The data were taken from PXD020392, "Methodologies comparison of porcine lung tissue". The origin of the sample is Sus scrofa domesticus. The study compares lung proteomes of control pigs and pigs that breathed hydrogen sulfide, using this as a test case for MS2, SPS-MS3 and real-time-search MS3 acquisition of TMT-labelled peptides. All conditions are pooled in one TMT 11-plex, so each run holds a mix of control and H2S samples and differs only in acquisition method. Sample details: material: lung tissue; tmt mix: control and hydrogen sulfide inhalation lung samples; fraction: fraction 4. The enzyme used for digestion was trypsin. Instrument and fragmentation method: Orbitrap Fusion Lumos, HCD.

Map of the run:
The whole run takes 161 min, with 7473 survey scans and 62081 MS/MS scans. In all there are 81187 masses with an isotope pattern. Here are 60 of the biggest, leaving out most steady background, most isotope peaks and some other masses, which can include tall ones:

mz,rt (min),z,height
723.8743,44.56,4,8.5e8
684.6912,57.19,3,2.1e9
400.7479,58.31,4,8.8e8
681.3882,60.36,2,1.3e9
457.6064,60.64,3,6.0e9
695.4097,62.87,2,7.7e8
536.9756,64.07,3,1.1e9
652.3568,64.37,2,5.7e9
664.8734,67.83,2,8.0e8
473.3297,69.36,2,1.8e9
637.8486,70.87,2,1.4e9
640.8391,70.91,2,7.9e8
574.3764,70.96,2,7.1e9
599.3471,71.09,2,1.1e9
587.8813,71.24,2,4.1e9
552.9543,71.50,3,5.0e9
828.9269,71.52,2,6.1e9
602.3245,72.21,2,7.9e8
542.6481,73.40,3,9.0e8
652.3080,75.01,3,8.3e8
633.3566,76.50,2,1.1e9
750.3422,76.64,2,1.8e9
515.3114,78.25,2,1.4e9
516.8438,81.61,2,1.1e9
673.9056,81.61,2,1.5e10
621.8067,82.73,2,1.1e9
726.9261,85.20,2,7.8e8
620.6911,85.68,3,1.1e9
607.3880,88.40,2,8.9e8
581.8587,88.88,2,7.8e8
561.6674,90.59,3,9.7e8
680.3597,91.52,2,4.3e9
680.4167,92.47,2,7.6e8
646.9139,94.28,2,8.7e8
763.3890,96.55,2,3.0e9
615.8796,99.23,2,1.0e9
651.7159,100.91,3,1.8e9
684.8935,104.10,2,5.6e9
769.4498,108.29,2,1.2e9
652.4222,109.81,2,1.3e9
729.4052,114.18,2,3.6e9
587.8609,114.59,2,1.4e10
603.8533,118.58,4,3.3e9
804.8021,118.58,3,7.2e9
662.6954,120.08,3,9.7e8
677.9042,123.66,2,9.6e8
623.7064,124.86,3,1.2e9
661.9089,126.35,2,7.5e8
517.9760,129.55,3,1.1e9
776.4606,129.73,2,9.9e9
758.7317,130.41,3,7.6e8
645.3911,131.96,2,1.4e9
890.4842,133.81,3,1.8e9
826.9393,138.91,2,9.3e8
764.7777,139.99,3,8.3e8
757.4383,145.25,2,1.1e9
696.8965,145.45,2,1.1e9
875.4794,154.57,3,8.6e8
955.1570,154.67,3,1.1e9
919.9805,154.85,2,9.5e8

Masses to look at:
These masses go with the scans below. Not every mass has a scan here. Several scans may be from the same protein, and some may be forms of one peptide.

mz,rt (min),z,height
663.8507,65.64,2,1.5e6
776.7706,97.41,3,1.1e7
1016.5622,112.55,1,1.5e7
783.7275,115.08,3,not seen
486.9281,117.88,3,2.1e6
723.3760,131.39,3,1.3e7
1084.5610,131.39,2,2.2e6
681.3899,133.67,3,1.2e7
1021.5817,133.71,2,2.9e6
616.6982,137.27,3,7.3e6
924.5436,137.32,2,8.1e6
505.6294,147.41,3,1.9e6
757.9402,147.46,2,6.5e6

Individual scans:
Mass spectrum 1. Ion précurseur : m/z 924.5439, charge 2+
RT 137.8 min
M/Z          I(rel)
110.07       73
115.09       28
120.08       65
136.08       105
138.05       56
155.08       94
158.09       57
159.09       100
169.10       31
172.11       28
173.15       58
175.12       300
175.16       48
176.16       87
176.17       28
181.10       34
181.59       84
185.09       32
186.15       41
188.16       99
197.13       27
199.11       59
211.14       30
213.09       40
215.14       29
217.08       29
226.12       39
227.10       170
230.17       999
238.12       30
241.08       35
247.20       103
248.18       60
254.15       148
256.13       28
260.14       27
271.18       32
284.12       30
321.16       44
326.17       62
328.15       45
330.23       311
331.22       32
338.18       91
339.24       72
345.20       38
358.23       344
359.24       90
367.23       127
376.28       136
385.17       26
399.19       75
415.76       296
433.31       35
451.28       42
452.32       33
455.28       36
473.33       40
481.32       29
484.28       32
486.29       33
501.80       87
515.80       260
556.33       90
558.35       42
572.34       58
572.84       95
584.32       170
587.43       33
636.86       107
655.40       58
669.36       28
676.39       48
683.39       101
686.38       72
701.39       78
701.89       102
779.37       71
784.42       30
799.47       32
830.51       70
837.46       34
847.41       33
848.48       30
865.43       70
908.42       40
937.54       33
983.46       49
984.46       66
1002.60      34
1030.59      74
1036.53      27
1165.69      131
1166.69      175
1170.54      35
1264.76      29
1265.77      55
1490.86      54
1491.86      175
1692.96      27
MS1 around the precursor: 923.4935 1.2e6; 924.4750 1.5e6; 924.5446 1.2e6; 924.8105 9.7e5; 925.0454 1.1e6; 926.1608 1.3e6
Potential peptides:
1. [TMT6plex]-QPEVPGVILPTEALR	almost certain, 99%
Peak annotations:
158.09,y1-NH3
175.12,y1
230.17,tag ion
254.15,int(VPG)
271.18,y2-NH3
326.17,int(PEV)
328.15,int(PTE)
330.23,a1
358.23,b1
359.24,y3
367.23,int(PGVI)
399.19,int(PTEA)
455.28,b2
556.33,a3
584.32,b3
655.40,a4
669.36,y6-NH3
683.39,b4
686.38,y6
799.47,y7
837.46,b6
1165.69,y11
1166.69,y11 iso1
1264.76,y12
1490.86,y14
Likely interfering peptide: [TMT6plex]-K[TMT6plex]QDAELEEVTWGFGPASEYR/3 at m/z 924.14, with y2 338.18, y7 779.37, b3 830.51, y9 983.46, b5 1030.59

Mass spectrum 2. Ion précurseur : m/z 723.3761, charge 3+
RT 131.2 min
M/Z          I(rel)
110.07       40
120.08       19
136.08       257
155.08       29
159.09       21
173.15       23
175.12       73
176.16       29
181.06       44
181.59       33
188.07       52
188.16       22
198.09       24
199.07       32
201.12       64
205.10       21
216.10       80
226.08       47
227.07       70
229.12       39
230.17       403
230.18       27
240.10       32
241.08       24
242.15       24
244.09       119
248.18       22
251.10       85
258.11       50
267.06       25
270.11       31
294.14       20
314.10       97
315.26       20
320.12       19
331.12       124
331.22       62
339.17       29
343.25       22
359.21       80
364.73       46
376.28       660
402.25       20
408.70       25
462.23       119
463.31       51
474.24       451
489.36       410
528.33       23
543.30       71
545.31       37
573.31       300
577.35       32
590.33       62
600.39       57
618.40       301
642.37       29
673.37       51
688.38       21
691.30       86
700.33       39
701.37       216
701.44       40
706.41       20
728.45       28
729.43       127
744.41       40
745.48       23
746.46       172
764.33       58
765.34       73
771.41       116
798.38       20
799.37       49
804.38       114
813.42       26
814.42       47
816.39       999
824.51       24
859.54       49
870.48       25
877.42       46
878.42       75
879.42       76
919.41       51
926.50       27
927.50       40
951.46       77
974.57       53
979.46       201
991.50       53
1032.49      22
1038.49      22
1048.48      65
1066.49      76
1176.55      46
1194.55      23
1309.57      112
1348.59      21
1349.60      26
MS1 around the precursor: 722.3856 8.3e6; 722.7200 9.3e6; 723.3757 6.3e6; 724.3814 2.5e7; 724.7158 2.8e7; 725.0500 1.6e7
Potential peptides:
1. [TMT6plex]-EDVQDYSQDLQEIK[TMT6plex]	almost certain, 99%
Peak annotations:
136.08,imm Y
198.09,int(SQ-H2O)
201.12,int(DL-CO)
216.10,int(SQ)
229.12,int(DL)
230.17,tag ion
240.10,int(QE-H2O)
242.15,int(LQ)
244.09,int(QD)
251.10,int(YS)
258.11,int(QE)
331.12,int(SQD)
331.22,a1
359.21,b1
364.73,y4-H2O 2+
376.28,y1
474.24,b2
489.36,y2
545.31,a3
573.31,b3
600.39,y3-H2O
618.40,y3
673.37,a4
701.37,b4
728.45,y4-H2O
729.43,y4-NH3
746.46,y4
798.38,b5-H2O
799.37,b5-NH3
816.39,b5
859.54,y5
951.46,a6
974.57,y6
979.46,b6
1038.49,a7
1048.48,b7-H2O
1066.49,b7
1176.55,b8-H2O
1194.55,b8
1309.57,b9

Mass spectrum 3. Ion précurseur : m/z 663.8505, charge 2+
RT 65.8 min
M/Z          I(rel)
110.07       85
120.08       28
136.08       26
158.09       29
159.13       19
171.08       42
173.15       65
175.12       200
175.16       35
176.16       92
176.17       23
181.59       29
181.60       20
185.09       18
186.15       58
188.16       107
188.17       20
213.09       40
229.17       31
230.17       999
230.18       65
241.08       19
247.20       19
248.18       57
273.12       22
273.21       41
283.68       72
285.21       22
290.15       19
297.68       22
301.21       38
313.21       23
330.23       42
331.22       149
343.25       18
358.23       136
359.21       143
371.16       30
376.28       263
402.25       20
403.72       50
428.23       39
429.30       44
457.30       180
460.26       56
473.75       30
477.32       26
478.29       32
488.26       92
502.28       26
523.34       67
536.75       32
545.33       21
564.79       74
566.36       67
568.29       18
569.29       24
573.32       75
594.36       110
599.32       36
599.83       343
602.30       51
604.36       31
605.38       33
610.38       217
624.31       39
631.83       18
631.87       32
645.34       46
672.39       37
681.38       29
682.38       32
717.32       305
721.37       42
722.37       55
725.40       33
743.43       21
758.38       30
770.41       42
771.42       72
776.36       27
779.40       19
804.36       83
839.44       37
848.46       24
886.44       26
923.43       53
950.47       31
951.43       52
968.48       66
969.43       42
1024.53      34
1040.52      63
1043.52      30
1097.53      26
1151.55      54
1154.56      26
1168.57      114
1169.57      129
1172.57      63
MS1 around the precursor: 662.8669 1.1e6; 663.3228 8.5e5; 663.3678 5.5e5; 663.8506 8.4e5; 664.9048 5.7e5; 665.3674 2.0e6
Potential peptides:
1. [TMT6plex]-EENDSFK[TMT6plex]	almost certain, 99%
Peak annotations:
120.08,imm F
230.17,tag ion
331.22,a1
359.21,b1
376.28,y1
460.26,a2
488.26,b2
523.34,y2
602.30,b3
610.38,y3
717.32,b4
725.40,y4
776.36,a5
804.36,b5
839.44,y5
923.43,a6
950.47,y6-H2O
951.43,b6
968.48,y6

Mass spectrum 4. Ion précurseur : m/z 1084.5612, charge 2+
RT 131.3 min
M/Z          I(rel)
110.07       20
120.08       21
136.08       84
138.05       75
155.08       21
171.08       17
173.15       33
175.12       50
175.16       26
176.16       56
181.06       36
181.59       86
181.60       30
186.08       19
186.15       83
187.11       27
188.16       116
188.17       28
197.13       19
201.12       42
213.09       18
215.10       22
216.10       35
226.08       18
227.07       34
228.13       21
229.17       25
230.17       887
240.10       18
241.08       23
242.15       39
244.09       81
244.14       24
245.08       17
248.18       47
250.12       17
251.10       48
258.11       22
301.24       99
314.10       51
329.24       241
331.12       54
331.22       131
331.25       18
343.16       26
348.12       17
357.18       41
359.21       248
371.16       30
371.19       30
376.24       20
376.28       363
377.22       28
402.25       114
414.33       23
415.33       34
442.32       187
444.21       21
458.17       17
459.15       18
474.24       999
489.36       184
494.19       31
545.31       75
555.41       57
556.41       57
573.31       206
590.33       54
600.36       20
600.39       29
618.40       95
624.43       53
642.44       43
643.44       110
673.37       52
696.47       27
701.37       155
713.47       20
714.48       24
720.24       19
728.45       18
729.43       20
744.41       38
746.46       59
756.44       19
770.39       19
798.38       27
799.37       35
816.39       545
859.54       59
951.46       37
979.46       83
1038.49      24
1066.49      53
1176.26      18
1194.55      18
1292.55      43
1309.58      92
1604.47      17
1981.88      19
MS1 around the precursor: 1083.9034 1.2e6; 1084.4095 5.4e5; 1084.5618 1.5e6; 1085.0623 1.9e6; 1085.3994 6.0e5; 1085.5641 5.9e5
Same neutral mass as scan 2, in a different charge state and at about the same time. Recurring here: scan 2's b7, b8, b9, y1, y2, y3, y4 and y5.
Potential peptides:
1. [TMT6plex]-EDVQDYSQDLQEIK[TMT6plex]	almost certain, 99%
Peak annotations:
136.08,imm Y
187.11,int(DV-CO)
215.10,int(DV)
216.10,int(SQ)
228.13,int(VQ)
230.17,tag ion
240.10,int(QE-H2O)
242.15,int(LQ)
244.09,int(QD)
251.10,int(YS)
258.11,int(QE)
331.12,int(SQD)
331.22,a1
343.16,int(DVQ)
357.18,int(QDL)
359.21,b1
371.19,int(LQE)
376.28,y1
444.21,int(SQDL)
474.24,b2
489.36,y2
494.19,int(QDYS)
545.31,a3
573.31,b3
600.39,y3-H2O
618.40,y3
673.37,a4
701.37,b4
728.45,y4-H2O
729.43,y4-NH3
746.46,y4
798.38,b5-H2O
799.37,b5-NH3
816.39,b5
859.54,y5
951.46,a6
979.46,b6
1038.49,a7
1066.49,b7
1194.55,b8
1292.55,b9-NH3
1309.58,b9

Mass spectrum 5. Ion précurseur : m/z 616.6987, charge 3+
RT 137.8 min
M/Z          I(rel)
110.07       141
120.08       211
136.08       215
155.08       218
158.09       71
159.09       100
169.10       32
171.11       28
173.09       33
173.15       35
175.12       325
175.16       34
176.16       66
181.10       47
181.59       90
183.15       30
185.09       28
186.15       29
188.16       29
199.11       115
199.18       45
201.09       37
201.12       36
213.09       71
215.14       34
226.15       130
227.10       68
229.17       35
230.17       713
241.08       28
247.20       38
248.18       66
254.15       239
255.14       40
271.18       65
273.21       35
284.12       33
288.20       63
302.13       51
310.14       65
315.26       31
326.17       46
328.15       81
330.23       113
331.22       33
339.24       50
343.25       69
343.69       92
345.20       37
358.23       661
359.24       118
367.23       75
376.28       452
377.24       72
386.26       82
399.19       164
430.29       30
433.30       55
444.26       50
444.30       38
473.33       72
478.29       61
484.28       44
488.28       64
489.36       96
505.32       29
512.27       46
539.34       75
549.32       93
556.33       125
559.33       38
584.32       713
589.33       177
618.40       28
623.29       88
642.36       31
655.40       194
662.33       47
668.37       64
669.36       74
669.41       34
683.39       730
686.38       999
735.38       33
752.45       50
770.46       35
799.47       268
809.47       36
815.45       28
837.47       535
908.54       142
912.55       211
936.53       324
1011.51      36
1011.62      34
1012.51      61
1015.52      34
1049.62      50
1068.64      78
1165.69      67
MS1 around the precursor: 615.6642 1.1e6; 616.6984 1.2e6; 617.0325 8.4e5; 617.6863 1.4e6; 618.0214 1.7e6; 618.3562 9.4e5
Same neutral mass as scan 1, in a different charge state and at about the same time. Shared peaks include that scan's b3, b4, b6, y1, y3, y6, y7 and y11.
Potential peptides:
1. [TMT6plex]-QPEVPGVILPTEALR	almost certain, 99%
Peak annotations:
155.08,int(PG)
158.09,y1-NH3
171.11,int(PT-CO)
173.09,int(EA-CO)
175.12,y1
181.10,int(PT-H2O)
199.11,int(PT)
201.09,int(EA)
227.10,int(PE)
230.17,tag ion
254.15,int(VPG)
271.18,y2-NH3
284.12,int(TEA-H2O)
288.20,y2
302.13,int(TEA)
310.14,int(PTE-H2O)
326.17,int(PEV)
328.15,int(PTE)
330.23,a1
343.69,y6 2+
358.23,b1
359.24,y3
367.23,int(PGVI)
399.19,int(PTEA)
488.28,y4
512.27,int(PTEAL)
556.33,a3
584.32,b3
589.33,y5
655.40,a4
668.37,y6-H2O
669.36,y6-NH3
683.39,b4
686.38,y6
799.47,y7
809.47,a6
837.47,b6
908.54,a7
912.55,y8
936.53,b7
1011.62,y9
1049.62,b8
1068.64,y10
1165.69,y11

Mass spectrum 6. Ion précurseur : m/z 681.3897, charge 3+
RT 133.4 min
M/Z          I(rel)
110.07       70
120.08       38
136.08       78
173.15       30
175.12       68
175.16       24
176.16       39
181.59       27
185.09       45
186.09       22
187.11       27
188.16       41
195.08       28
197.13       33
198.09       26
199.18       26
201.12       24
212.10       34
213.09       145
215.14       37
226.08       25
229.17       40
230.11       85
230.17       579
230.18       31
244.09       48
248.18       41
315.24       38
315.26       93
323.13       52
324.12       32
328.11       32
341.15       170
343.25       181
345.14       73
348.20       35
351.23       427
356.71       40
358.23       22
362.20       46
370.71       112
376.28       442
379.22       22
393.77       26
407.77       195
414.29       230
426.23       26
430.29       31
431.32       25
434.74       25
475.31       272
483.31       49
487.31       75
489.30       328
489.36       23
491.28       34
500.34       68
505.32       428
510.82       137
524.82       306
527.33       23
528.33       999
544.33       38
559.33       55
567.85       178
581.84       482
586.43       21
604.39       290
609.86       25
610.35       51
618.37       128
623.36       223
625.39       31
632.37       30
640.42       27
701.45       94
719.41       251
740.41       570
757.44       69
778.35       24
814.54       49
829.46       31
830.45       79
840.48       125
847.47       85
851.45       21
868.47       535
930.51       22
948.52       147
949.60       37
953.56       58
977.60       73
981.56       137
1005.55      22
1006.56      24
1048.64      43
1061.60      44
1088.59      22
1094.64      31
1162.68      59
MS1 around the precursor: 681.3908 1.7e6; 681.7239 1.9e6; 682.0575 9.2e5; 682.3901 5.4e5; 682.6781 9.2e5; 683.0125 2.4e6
Potential peptides:
1. [TMT6plex]-IANPDQLLTQDVEK[TMT6plex]	almost certain, 99%
Peak annotations:
185.09,int(PD-CO)
186.09,int(AN)
197.13,int(LT-H2O)
212.10,int(NP)
213.09,int(PD)
215.14,int(LT)
230.11,int(TQ)
230.17,tag ion
244.09,int(DQ)
315.26,a1
341.15,int(PDQ)
343.25,b1
345.14,int(TQD)
376.28,y1
414.29,b2
487.31,y2-H2O
500.34,a3
505.32,y2
528.33,b3
604.39,y3
625.39,b4
719.41,y4
740.41,b5
829.46,y5-H2O
830.45,y5-NH3
840.48,a6
847.47,y5
851.45,b6-NH3
868.47,b6
930.51,y6-H2O
948.52,y6
953.56,a7
981.56,b7
1061.60,y7
1094.64,b8

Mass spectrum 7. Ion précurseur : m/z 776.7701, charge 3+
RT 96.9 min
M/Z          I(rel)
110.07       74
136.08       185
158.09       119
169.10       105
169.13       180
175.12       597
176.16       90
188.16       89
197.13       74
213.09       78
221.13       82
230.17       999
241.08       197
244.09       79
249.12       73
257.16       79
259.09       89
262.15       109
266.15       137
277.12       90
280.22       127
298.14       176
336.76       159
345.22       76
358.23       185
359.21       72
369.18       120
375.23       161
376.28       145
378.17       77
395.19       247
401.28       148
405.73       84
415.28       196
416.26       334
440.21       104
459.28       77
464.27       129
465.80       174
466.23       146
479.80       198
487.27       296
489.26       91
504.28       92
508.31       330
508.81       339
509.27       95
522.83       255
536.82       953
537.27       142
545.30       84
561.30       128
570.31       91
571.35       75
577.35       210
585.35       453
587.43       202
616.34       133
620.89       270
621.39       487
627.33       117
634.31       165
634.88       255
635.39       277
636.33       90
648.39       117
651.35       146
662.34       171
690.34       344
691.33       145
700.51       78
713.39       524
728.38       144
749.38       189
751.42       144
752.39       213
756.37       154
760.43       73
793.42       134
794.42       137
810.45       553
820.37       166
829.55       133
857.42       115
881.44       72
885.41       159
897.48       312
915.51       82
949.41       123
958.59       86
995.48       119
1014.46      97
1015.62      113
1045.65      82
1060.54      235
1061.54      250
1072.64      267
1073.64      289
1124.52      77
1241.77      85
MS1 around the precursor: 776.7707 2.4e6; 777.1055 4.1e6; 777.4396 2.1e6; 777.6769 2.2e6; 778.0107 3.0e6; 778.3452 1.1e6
Potential peptides:
1. [TMT6plex]-K[TMT6plex]LEEGGPVYSPPAEAAVR	almost certain, 99%
Peak annotations:
136.08,imm Y
158.09,y1-NH3
175.12,y1
230.17,tag ion
244.09,int(EGG)
257.16,y2-NH3
266.15,int(PPA)
298.14,int(PAE)
345.22,y3
369.18,int(PAEA)
395.19,int(PPAE)
405.73,y8 2+
415.28,b3 2+
416.26,y4
440.21,int(PAEAA)
466.23,int(PPAEA)
479.80,b4 2+
508.31,b5 2+
508.81,b5 2+ iso1
536.82,b6 2+
537.27,int(PPAEAA)
545.30,y5
585.35,b7 2+
587.43,b1
616.34,y6
634.88,b8 2+
635.39,b8 2+ iso1
700.51,b2
713.39,y7
751.42,b10-NH3 2+
793.42,y8-NH3
794.42,y8-NH3 iso1
810.45,y8
829.55,b3
897.48,y9
958.59,b4
1015.62,b5
1060.54,y10
1061.54,y10 iso1
1072.64,b6
1073.64,b6 iso1
Likely interfering peptide: [TMT6plex]-QEM[Oxidation]GEEEEENETFELSR/3 at m/z 777.68, with y2 262.15, y3 375.23, b2 487.27, y4 504.28, b3 634.31, y5 651.35, b4 691.33, y6 752.39, b5 820.37, y7 881.44, b6 949.41, y8 995.48, y9 1124.52

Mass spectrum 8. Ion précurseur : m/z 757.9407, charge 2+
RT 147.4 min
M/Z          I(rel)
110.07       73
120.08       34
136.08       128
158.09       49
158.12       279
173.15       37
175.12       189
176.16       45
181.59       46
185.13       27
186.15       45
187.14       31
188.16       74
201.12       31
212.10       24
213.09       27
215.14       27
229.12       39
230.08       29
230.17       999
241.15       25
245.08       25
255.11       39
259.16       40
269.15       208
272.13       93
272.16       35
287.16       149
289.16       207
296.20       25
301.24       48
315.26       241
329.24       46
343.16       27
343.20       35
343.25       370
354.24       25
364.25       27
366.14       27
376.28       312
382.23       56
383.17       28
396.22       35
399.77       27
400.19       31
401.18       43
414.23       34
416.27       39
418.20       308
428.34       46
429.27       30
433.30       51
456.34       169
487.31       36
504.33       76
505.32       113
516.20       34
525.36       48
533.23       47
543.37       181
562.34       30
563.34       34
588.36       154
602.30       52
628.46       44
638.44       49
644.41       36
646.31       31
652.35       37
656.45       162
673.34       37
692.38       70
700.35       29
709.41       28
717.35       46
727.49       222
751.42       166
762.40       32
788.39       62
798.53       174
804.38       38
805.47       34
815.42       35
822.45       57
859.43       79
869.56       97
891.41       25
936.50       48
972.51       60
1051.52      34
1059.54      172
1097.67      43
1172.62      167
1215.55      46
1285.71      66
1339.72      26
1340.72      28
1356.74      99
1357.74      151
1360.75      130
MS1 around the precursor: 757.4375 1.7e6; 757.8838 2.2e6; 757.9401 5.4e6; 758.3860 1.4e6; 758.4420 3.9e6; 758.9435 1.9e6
Potential peptides:
1. [TMT6plex]-LISLAAALDENR	almost certain, 99%
Peak annotations:
158.09,y1-NH3
175.12,y1
230.17,tag ion
272.13,y2-NH3
272.16,int(SLA)
289.16,y2
315.26,a1
343.20,int(SLAA)
343.25,b1
400.19,y3-H2O
401.18,y3-NH3
418.20,y3
428.34,a2
456.34,b2
516.20,y4-NH3
525.36,b3-H2O
533.23,y4
543.37,b3
628.46,a4
638.44,b4-H2O
646.31,y5
656.45,b4
717.35,y6
727.49,b5
788.39,y7
798.53,b6
859.43,y8
869.56,b7
972.51,y9
1059.54,y10
1097.67,b9
1172.62,y11
Likely interfering peptide: [TMT6plex]-VSFELFADK[TMT6plex]/2 at m/z 757.44, with y1 376.28, b2 416.27, y3 562.34, b3 563.34, b4 692.38, y4 709.41, b5 805.47

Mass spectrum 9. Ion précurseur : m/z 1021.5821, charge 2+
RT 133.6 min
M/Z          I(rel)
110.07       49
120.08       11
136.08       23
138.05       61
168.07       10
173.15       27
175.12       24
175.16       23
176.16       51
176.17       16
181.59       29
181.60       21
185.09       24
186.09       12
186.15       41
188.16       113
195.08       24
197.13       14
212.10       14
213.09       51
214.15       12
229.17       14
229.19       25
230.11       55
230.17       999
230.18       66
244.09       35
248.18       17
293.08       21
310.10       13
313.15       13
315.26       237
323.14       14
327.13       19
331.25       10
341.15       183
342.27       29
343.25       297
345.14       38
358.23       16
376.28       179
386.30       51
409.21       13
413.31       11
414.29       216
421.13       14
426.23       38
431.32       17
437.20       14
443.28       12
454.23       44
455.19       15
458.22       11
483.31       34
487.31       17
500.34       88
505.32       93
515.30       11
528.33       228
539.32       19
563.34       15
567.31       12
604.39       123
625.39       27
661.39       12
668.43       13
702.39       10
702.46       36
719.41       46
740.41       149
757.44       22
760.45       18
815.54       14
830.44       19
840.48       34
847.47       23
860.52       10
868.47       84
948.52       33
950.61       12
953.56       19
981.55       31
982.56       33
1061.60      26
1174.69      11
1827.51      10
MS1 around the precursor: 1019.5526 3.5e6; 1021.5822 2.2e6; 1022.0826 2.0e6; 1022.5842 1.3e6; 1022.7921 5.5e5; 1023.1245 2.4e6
Same neutral mass as scan 6, at another charge and at about the same time. Recurring here: that scan's b7, y1, y2, y3, y4, y5, y6 and y7.
Potential peptides:
1. [TMT6plex]-IANPDQLLTQDVEK[TMT6plex]	almost certain, 99%
Peak annotations:
185.09,int(PD-CO)
186.09,int(AN)
212.10,int(NP)
213.09,int(PD)
230.11,int(TQ)
230.17,tag ion
244.09,int(DQ)
315.26,a1
327.13,int(NPD)
341.15,int(PDQ)
343.25,b1
345.14,int(TQD)
376.28,y1
386.30,a2
414.29,b2
454.23,int(PDQL)
455.19,int(NPDQ)
458.22,int(LTQD)
487.31,y2-H2O
500.34,a3
505.32,y2
528.33,b3
567.31,int(PDQLL)
604.39,y3
625.39,b4
702.39,y4-NH3
719.41,y4
740.41,b5
830.44,y5-NH3
840.48,a6
847.47,y5
868.47,b6
948.52,y6
953.56,a7
981.55,b7
982.56,b7 iso1
1061.60,y7
1174.69,y8

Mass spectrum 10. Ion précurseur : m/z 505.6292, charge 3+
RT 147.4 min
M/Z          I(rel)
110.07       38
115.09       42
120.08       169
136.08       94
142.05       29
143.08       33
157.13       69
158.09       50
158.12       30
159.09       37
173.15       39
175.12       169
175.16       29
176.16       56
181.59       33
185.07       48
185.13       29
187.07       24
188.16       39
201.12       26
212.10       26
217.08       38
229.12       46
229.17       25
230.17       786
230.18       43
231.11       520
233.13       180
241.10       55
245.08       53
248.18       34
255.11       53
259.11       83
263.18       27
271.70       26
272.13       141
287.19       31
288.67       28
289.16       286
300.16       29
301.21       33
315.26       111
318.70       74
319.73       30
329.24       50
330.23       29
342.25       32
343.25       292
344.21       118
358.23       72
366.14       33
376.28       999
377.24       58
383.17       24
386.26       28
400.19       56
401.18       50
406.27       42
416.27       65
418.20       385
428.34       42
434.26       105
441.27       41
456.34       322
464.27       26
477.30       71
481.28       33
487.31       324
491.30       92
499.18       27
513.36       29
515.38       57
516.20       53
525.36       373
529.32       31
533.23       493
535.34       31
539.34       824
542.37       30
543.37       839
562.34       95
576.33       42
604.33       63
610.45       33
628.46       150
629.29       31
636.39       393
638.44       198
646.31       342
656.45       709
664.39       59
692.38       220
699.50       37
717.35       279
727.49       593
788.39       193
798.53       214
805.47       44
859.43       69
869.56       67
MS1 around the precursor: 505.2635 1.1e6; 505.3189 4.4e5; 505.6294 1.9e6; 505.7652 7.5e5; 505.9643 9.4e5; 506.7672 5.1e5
The same neutral mass as scan 8, at another charge and at about the same time. The peaks in common include that scan's y1, y2, y3, y4, y5, y6, y7 and y8.
Potential peptides:
1. [TMT6plex]-LISLAAALDENR	almost certain, 99%
Peak annotations:
115.09,int(AA-CO)
143.08,int(AA)
157.13,int(LA-CO)
158.09,y1-NH3
175.12,y1
185.13,int(LA)
201.12,int(IS)
217.08,int(DE-CO)
229.12,int(LD)
230.17,tag ion
245.08,int(DE)
272.13,y2-NH3
289.16,y2
300.16,int(ALD)
315.26,a1
343.25,b1
400.19,y3-H2O
401.18,y3-NH3
418.20,y3
428.34,a2
456.34,b2
515.38,a3
516.20,y4-NH3
525.36,b3-H2O
533.23,y4
543.37,b3
628.46,a4
629.29,y5-NH3
638.44,b4-H2O
646.31,y5
656.45,b4
699.50,a5
717.35,y6
727.49,b5
788.39,y7
798.53,b6
859.43,y8
869.56,b7

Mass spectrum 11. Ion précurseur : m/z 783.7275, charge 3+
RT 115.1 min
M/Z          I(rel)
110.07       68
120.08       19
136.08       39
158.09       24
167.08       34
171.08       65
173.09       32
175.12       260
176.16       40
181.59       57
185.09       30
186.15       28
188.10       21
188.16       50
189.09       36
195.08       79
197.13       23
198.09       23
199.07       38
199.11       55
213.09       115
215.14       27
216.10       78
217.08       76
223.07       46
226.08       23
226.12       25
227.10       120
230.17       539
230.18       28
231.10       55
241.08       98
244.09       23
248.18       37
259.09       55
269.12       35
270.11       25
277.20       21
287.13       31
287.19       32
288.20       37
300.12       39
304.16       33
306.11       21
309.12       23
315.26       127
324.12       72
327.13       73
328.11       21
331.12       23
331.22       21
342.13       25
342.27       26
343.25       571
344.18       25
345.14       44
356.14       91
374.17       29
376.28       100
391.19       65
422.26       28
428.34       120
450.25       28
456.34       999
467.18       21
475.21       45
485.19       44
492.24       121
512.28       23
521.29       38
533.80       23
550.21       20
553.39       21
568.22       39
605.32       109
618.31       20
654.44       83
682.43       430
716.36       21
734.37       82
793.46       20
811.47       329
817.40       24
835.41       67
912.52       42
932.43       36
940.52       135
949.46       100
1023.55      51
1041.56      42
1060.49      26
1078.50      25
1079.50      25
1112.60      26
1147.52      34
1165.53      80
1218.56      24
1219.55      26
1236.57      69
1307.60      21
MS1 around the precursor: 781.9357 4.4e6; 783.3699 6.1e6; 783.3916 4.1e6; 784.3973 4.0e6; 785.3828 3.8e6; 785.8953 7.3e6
Potential peptides:
1. [TMT6plex]-LIPEEETAASENTEITSER at M+1	almost certain, 99%
Peak annotations:
158.09,y1-NH3
171.08,int(TS-H2O)
173.09,int(TA)
175.12,y1
188.10,int(NT-CO)
189.09,int(TS)
197.13,int(IT-H2O)
198.09,int(NT-H2O)
199.07,int(SE-H2O)
199.11,int(PE-CO)
213.09,int(ET-H2O)
215.14,int(IT)
216.10,int(NT)
217.08,int(SE)
226.08,int(EN-H2O)
227.10,int(PE)
230.17,tag ion
231.10,int(ET)
241.08,int(EE-H2O)
244.09,int(EN)
259.09,int(EE)
287.13,y2-NH3
304.16,y2
315.26,a1
327.13,int(ENT-H2O)
331.12,int(SEN)
343.25,b1
344.18,int(TEI)
345.14,int(ENT)
356.14,int(PEE)
374.17,y3-NH3
391.19,y3
428.34,a2
456.34,b2
475.21,y4-NH3
485.19,int(PEEE)
492.24,y4
553.39,b3
605.32,y5
654.44,a4
682.43,b4
716.36,y6-H2O
734.37,y6
793.46,b5-H2O
811.47,b5
817.40,y7-H2O
835.41,y7
912.52,a6
932.43,y8-NH3
940.52,b6
949.46,y8
1023.55,b7-H2O
1041.56,b7
1060.49,y9-H2O
1078.50,y9
1079.50,y9 iso1
1112.60,b8
1147.52,y10-H2O
1165.53,y10
1218.56,y11-H2O
1219.55,y11-NH3
1236.57,y11
1307.60,y12

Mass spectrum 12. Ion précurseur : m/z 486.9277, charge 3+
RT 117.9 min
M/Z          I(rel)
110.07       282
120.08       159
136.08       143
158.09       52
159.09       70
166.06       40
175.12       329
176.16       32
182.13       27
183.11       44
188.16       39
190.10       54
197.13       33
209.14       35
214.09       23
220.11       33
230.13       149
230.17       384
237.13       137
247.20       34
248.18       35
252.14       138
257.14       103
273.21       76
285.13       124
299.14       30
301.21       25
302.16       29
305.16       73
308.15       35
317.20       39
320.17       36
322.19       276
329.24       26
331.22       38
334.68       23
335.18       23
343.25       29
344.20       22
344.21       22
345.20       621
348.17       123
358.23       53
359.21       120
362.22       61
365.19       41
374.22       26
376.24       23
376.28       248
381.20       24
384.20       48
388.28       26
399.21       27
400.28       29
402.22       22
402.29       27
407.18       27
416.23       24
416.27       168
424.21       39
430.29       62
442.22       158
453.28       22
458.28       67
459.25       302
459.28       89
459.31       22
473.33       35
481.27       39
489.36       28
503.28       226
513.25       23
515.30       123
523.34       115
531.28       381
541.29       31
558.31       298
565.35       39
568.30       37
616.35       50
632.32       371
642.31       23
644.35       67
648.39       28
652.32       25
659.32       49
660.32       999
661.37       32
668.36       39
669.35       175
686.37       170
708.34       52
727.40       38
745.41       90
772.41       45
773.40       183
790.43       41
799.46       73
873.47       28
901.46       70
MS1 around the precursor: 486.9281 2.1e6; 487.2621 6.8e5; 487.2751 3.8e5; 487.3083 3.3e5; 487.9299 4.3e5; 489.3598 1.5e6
Potential peptides:
1. [TMT6plex]-DWELQVHFR	almost certain, 99%
Peak annotations:
110.07,imm H
120.08,imm F
158.09,y1-NH3
159.09,imm W
175.12,y1
209.14,int(VH-CO)
230.13,y3 2+
230.17,tag ion
237.13,int(VH)
257.14,int(HF-CO)
285.13,int(HF)
305.16,y2-NH3
317.20,a1
322.19,y2
335.18,y5-NH3 2+
345.20,b1
365.19,int(QVH)
384.20,int(VHF)
442.22,y3-NH3
459.25,y3
503.28,a2
531.28,b2
541.29,y4-NH3
558.31,y4
632.32,a3
642.31,b3-H2O
660.32,b3
669.35,y5-NH3
686.37,y5
745.41,a4
773.40,b4
799.46,y6
873.47,a5
901.46,b5

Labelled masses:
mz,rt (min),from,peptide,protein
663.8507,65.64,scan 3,[TMT6plex]-EENDSFK[TMT6plex],RSF1
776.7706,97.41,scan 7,[TMT6plex]-K[TMT6plex]LEEGGPVYSPPAEAAVR,Mitochondrial proton/calcium exchanger protein (A0A4X1T0Y5)
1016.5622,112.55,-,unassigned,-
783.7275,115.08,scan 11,[TMT6plex]-LIPEEETAASENTEITSER at M+1,RSF1
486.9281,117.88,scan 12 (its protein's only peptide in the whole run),[TMT6plex]-DWELQVHFR,LMAN2L (rests on one peptide)
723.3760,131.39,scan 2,[TMT6plex]-EDVQDYSQDLQEIK[TMT6plex],Mitochondrial proton/calcium exchanger protein (A0A4X1T0Y5)
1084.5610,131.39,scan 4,[TMT6plex]-EDVQDYSQDLQEIK[TMT6plex],Mitochondrial proton/calcium exchanger protein (A0A4X1T0Y5)
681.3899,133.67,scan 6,[TMT6plex]-IANPDQLLTQDVEK[TMT6plex],ABCD3
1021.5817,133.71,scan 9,[TMT6plex]-IANPDQLLTQDVEK[TMT6plex],ABCD3
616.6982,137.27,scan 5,[TMT6plex]-QPEVPGVILPTEALR,Mitochondrial proton/calcium exchanger protein (A0A4X1T0Y5)
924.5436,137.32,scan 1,[TMT6plex]-QPEVPGVILPTEALR,Mitochondrial proton/calcium exchanger protein (A0A4X1T0Y5)
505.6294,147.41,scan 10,[TMT6plex]-LISLAAALDENR,Mitochondrial proton/calcium exchanger protein (A0A4X1T0Y5)
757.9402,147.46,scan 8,[TMT6plex]-LISLAAALDENR,Mitochondrial proton/calcium exchanger protein (A0A4X1T0Y5)

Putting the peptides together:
- Scans 1, 2, 4, 5, 7, 8 and 10: 4 peptides of Mitochondrial proton/calcium exchanger protein (A0A4X1T0Y5). These scans cover residues 113-130, 493-507, 555-568 and 650-661 of its 974 residues.
- Scans 3 and 11: 2 peptides of Remodeling and spacing factor 1 (RSF1, A0A8D0TKJ4). These scans cover residues 310-316 and 702-720 of its 1431 residues.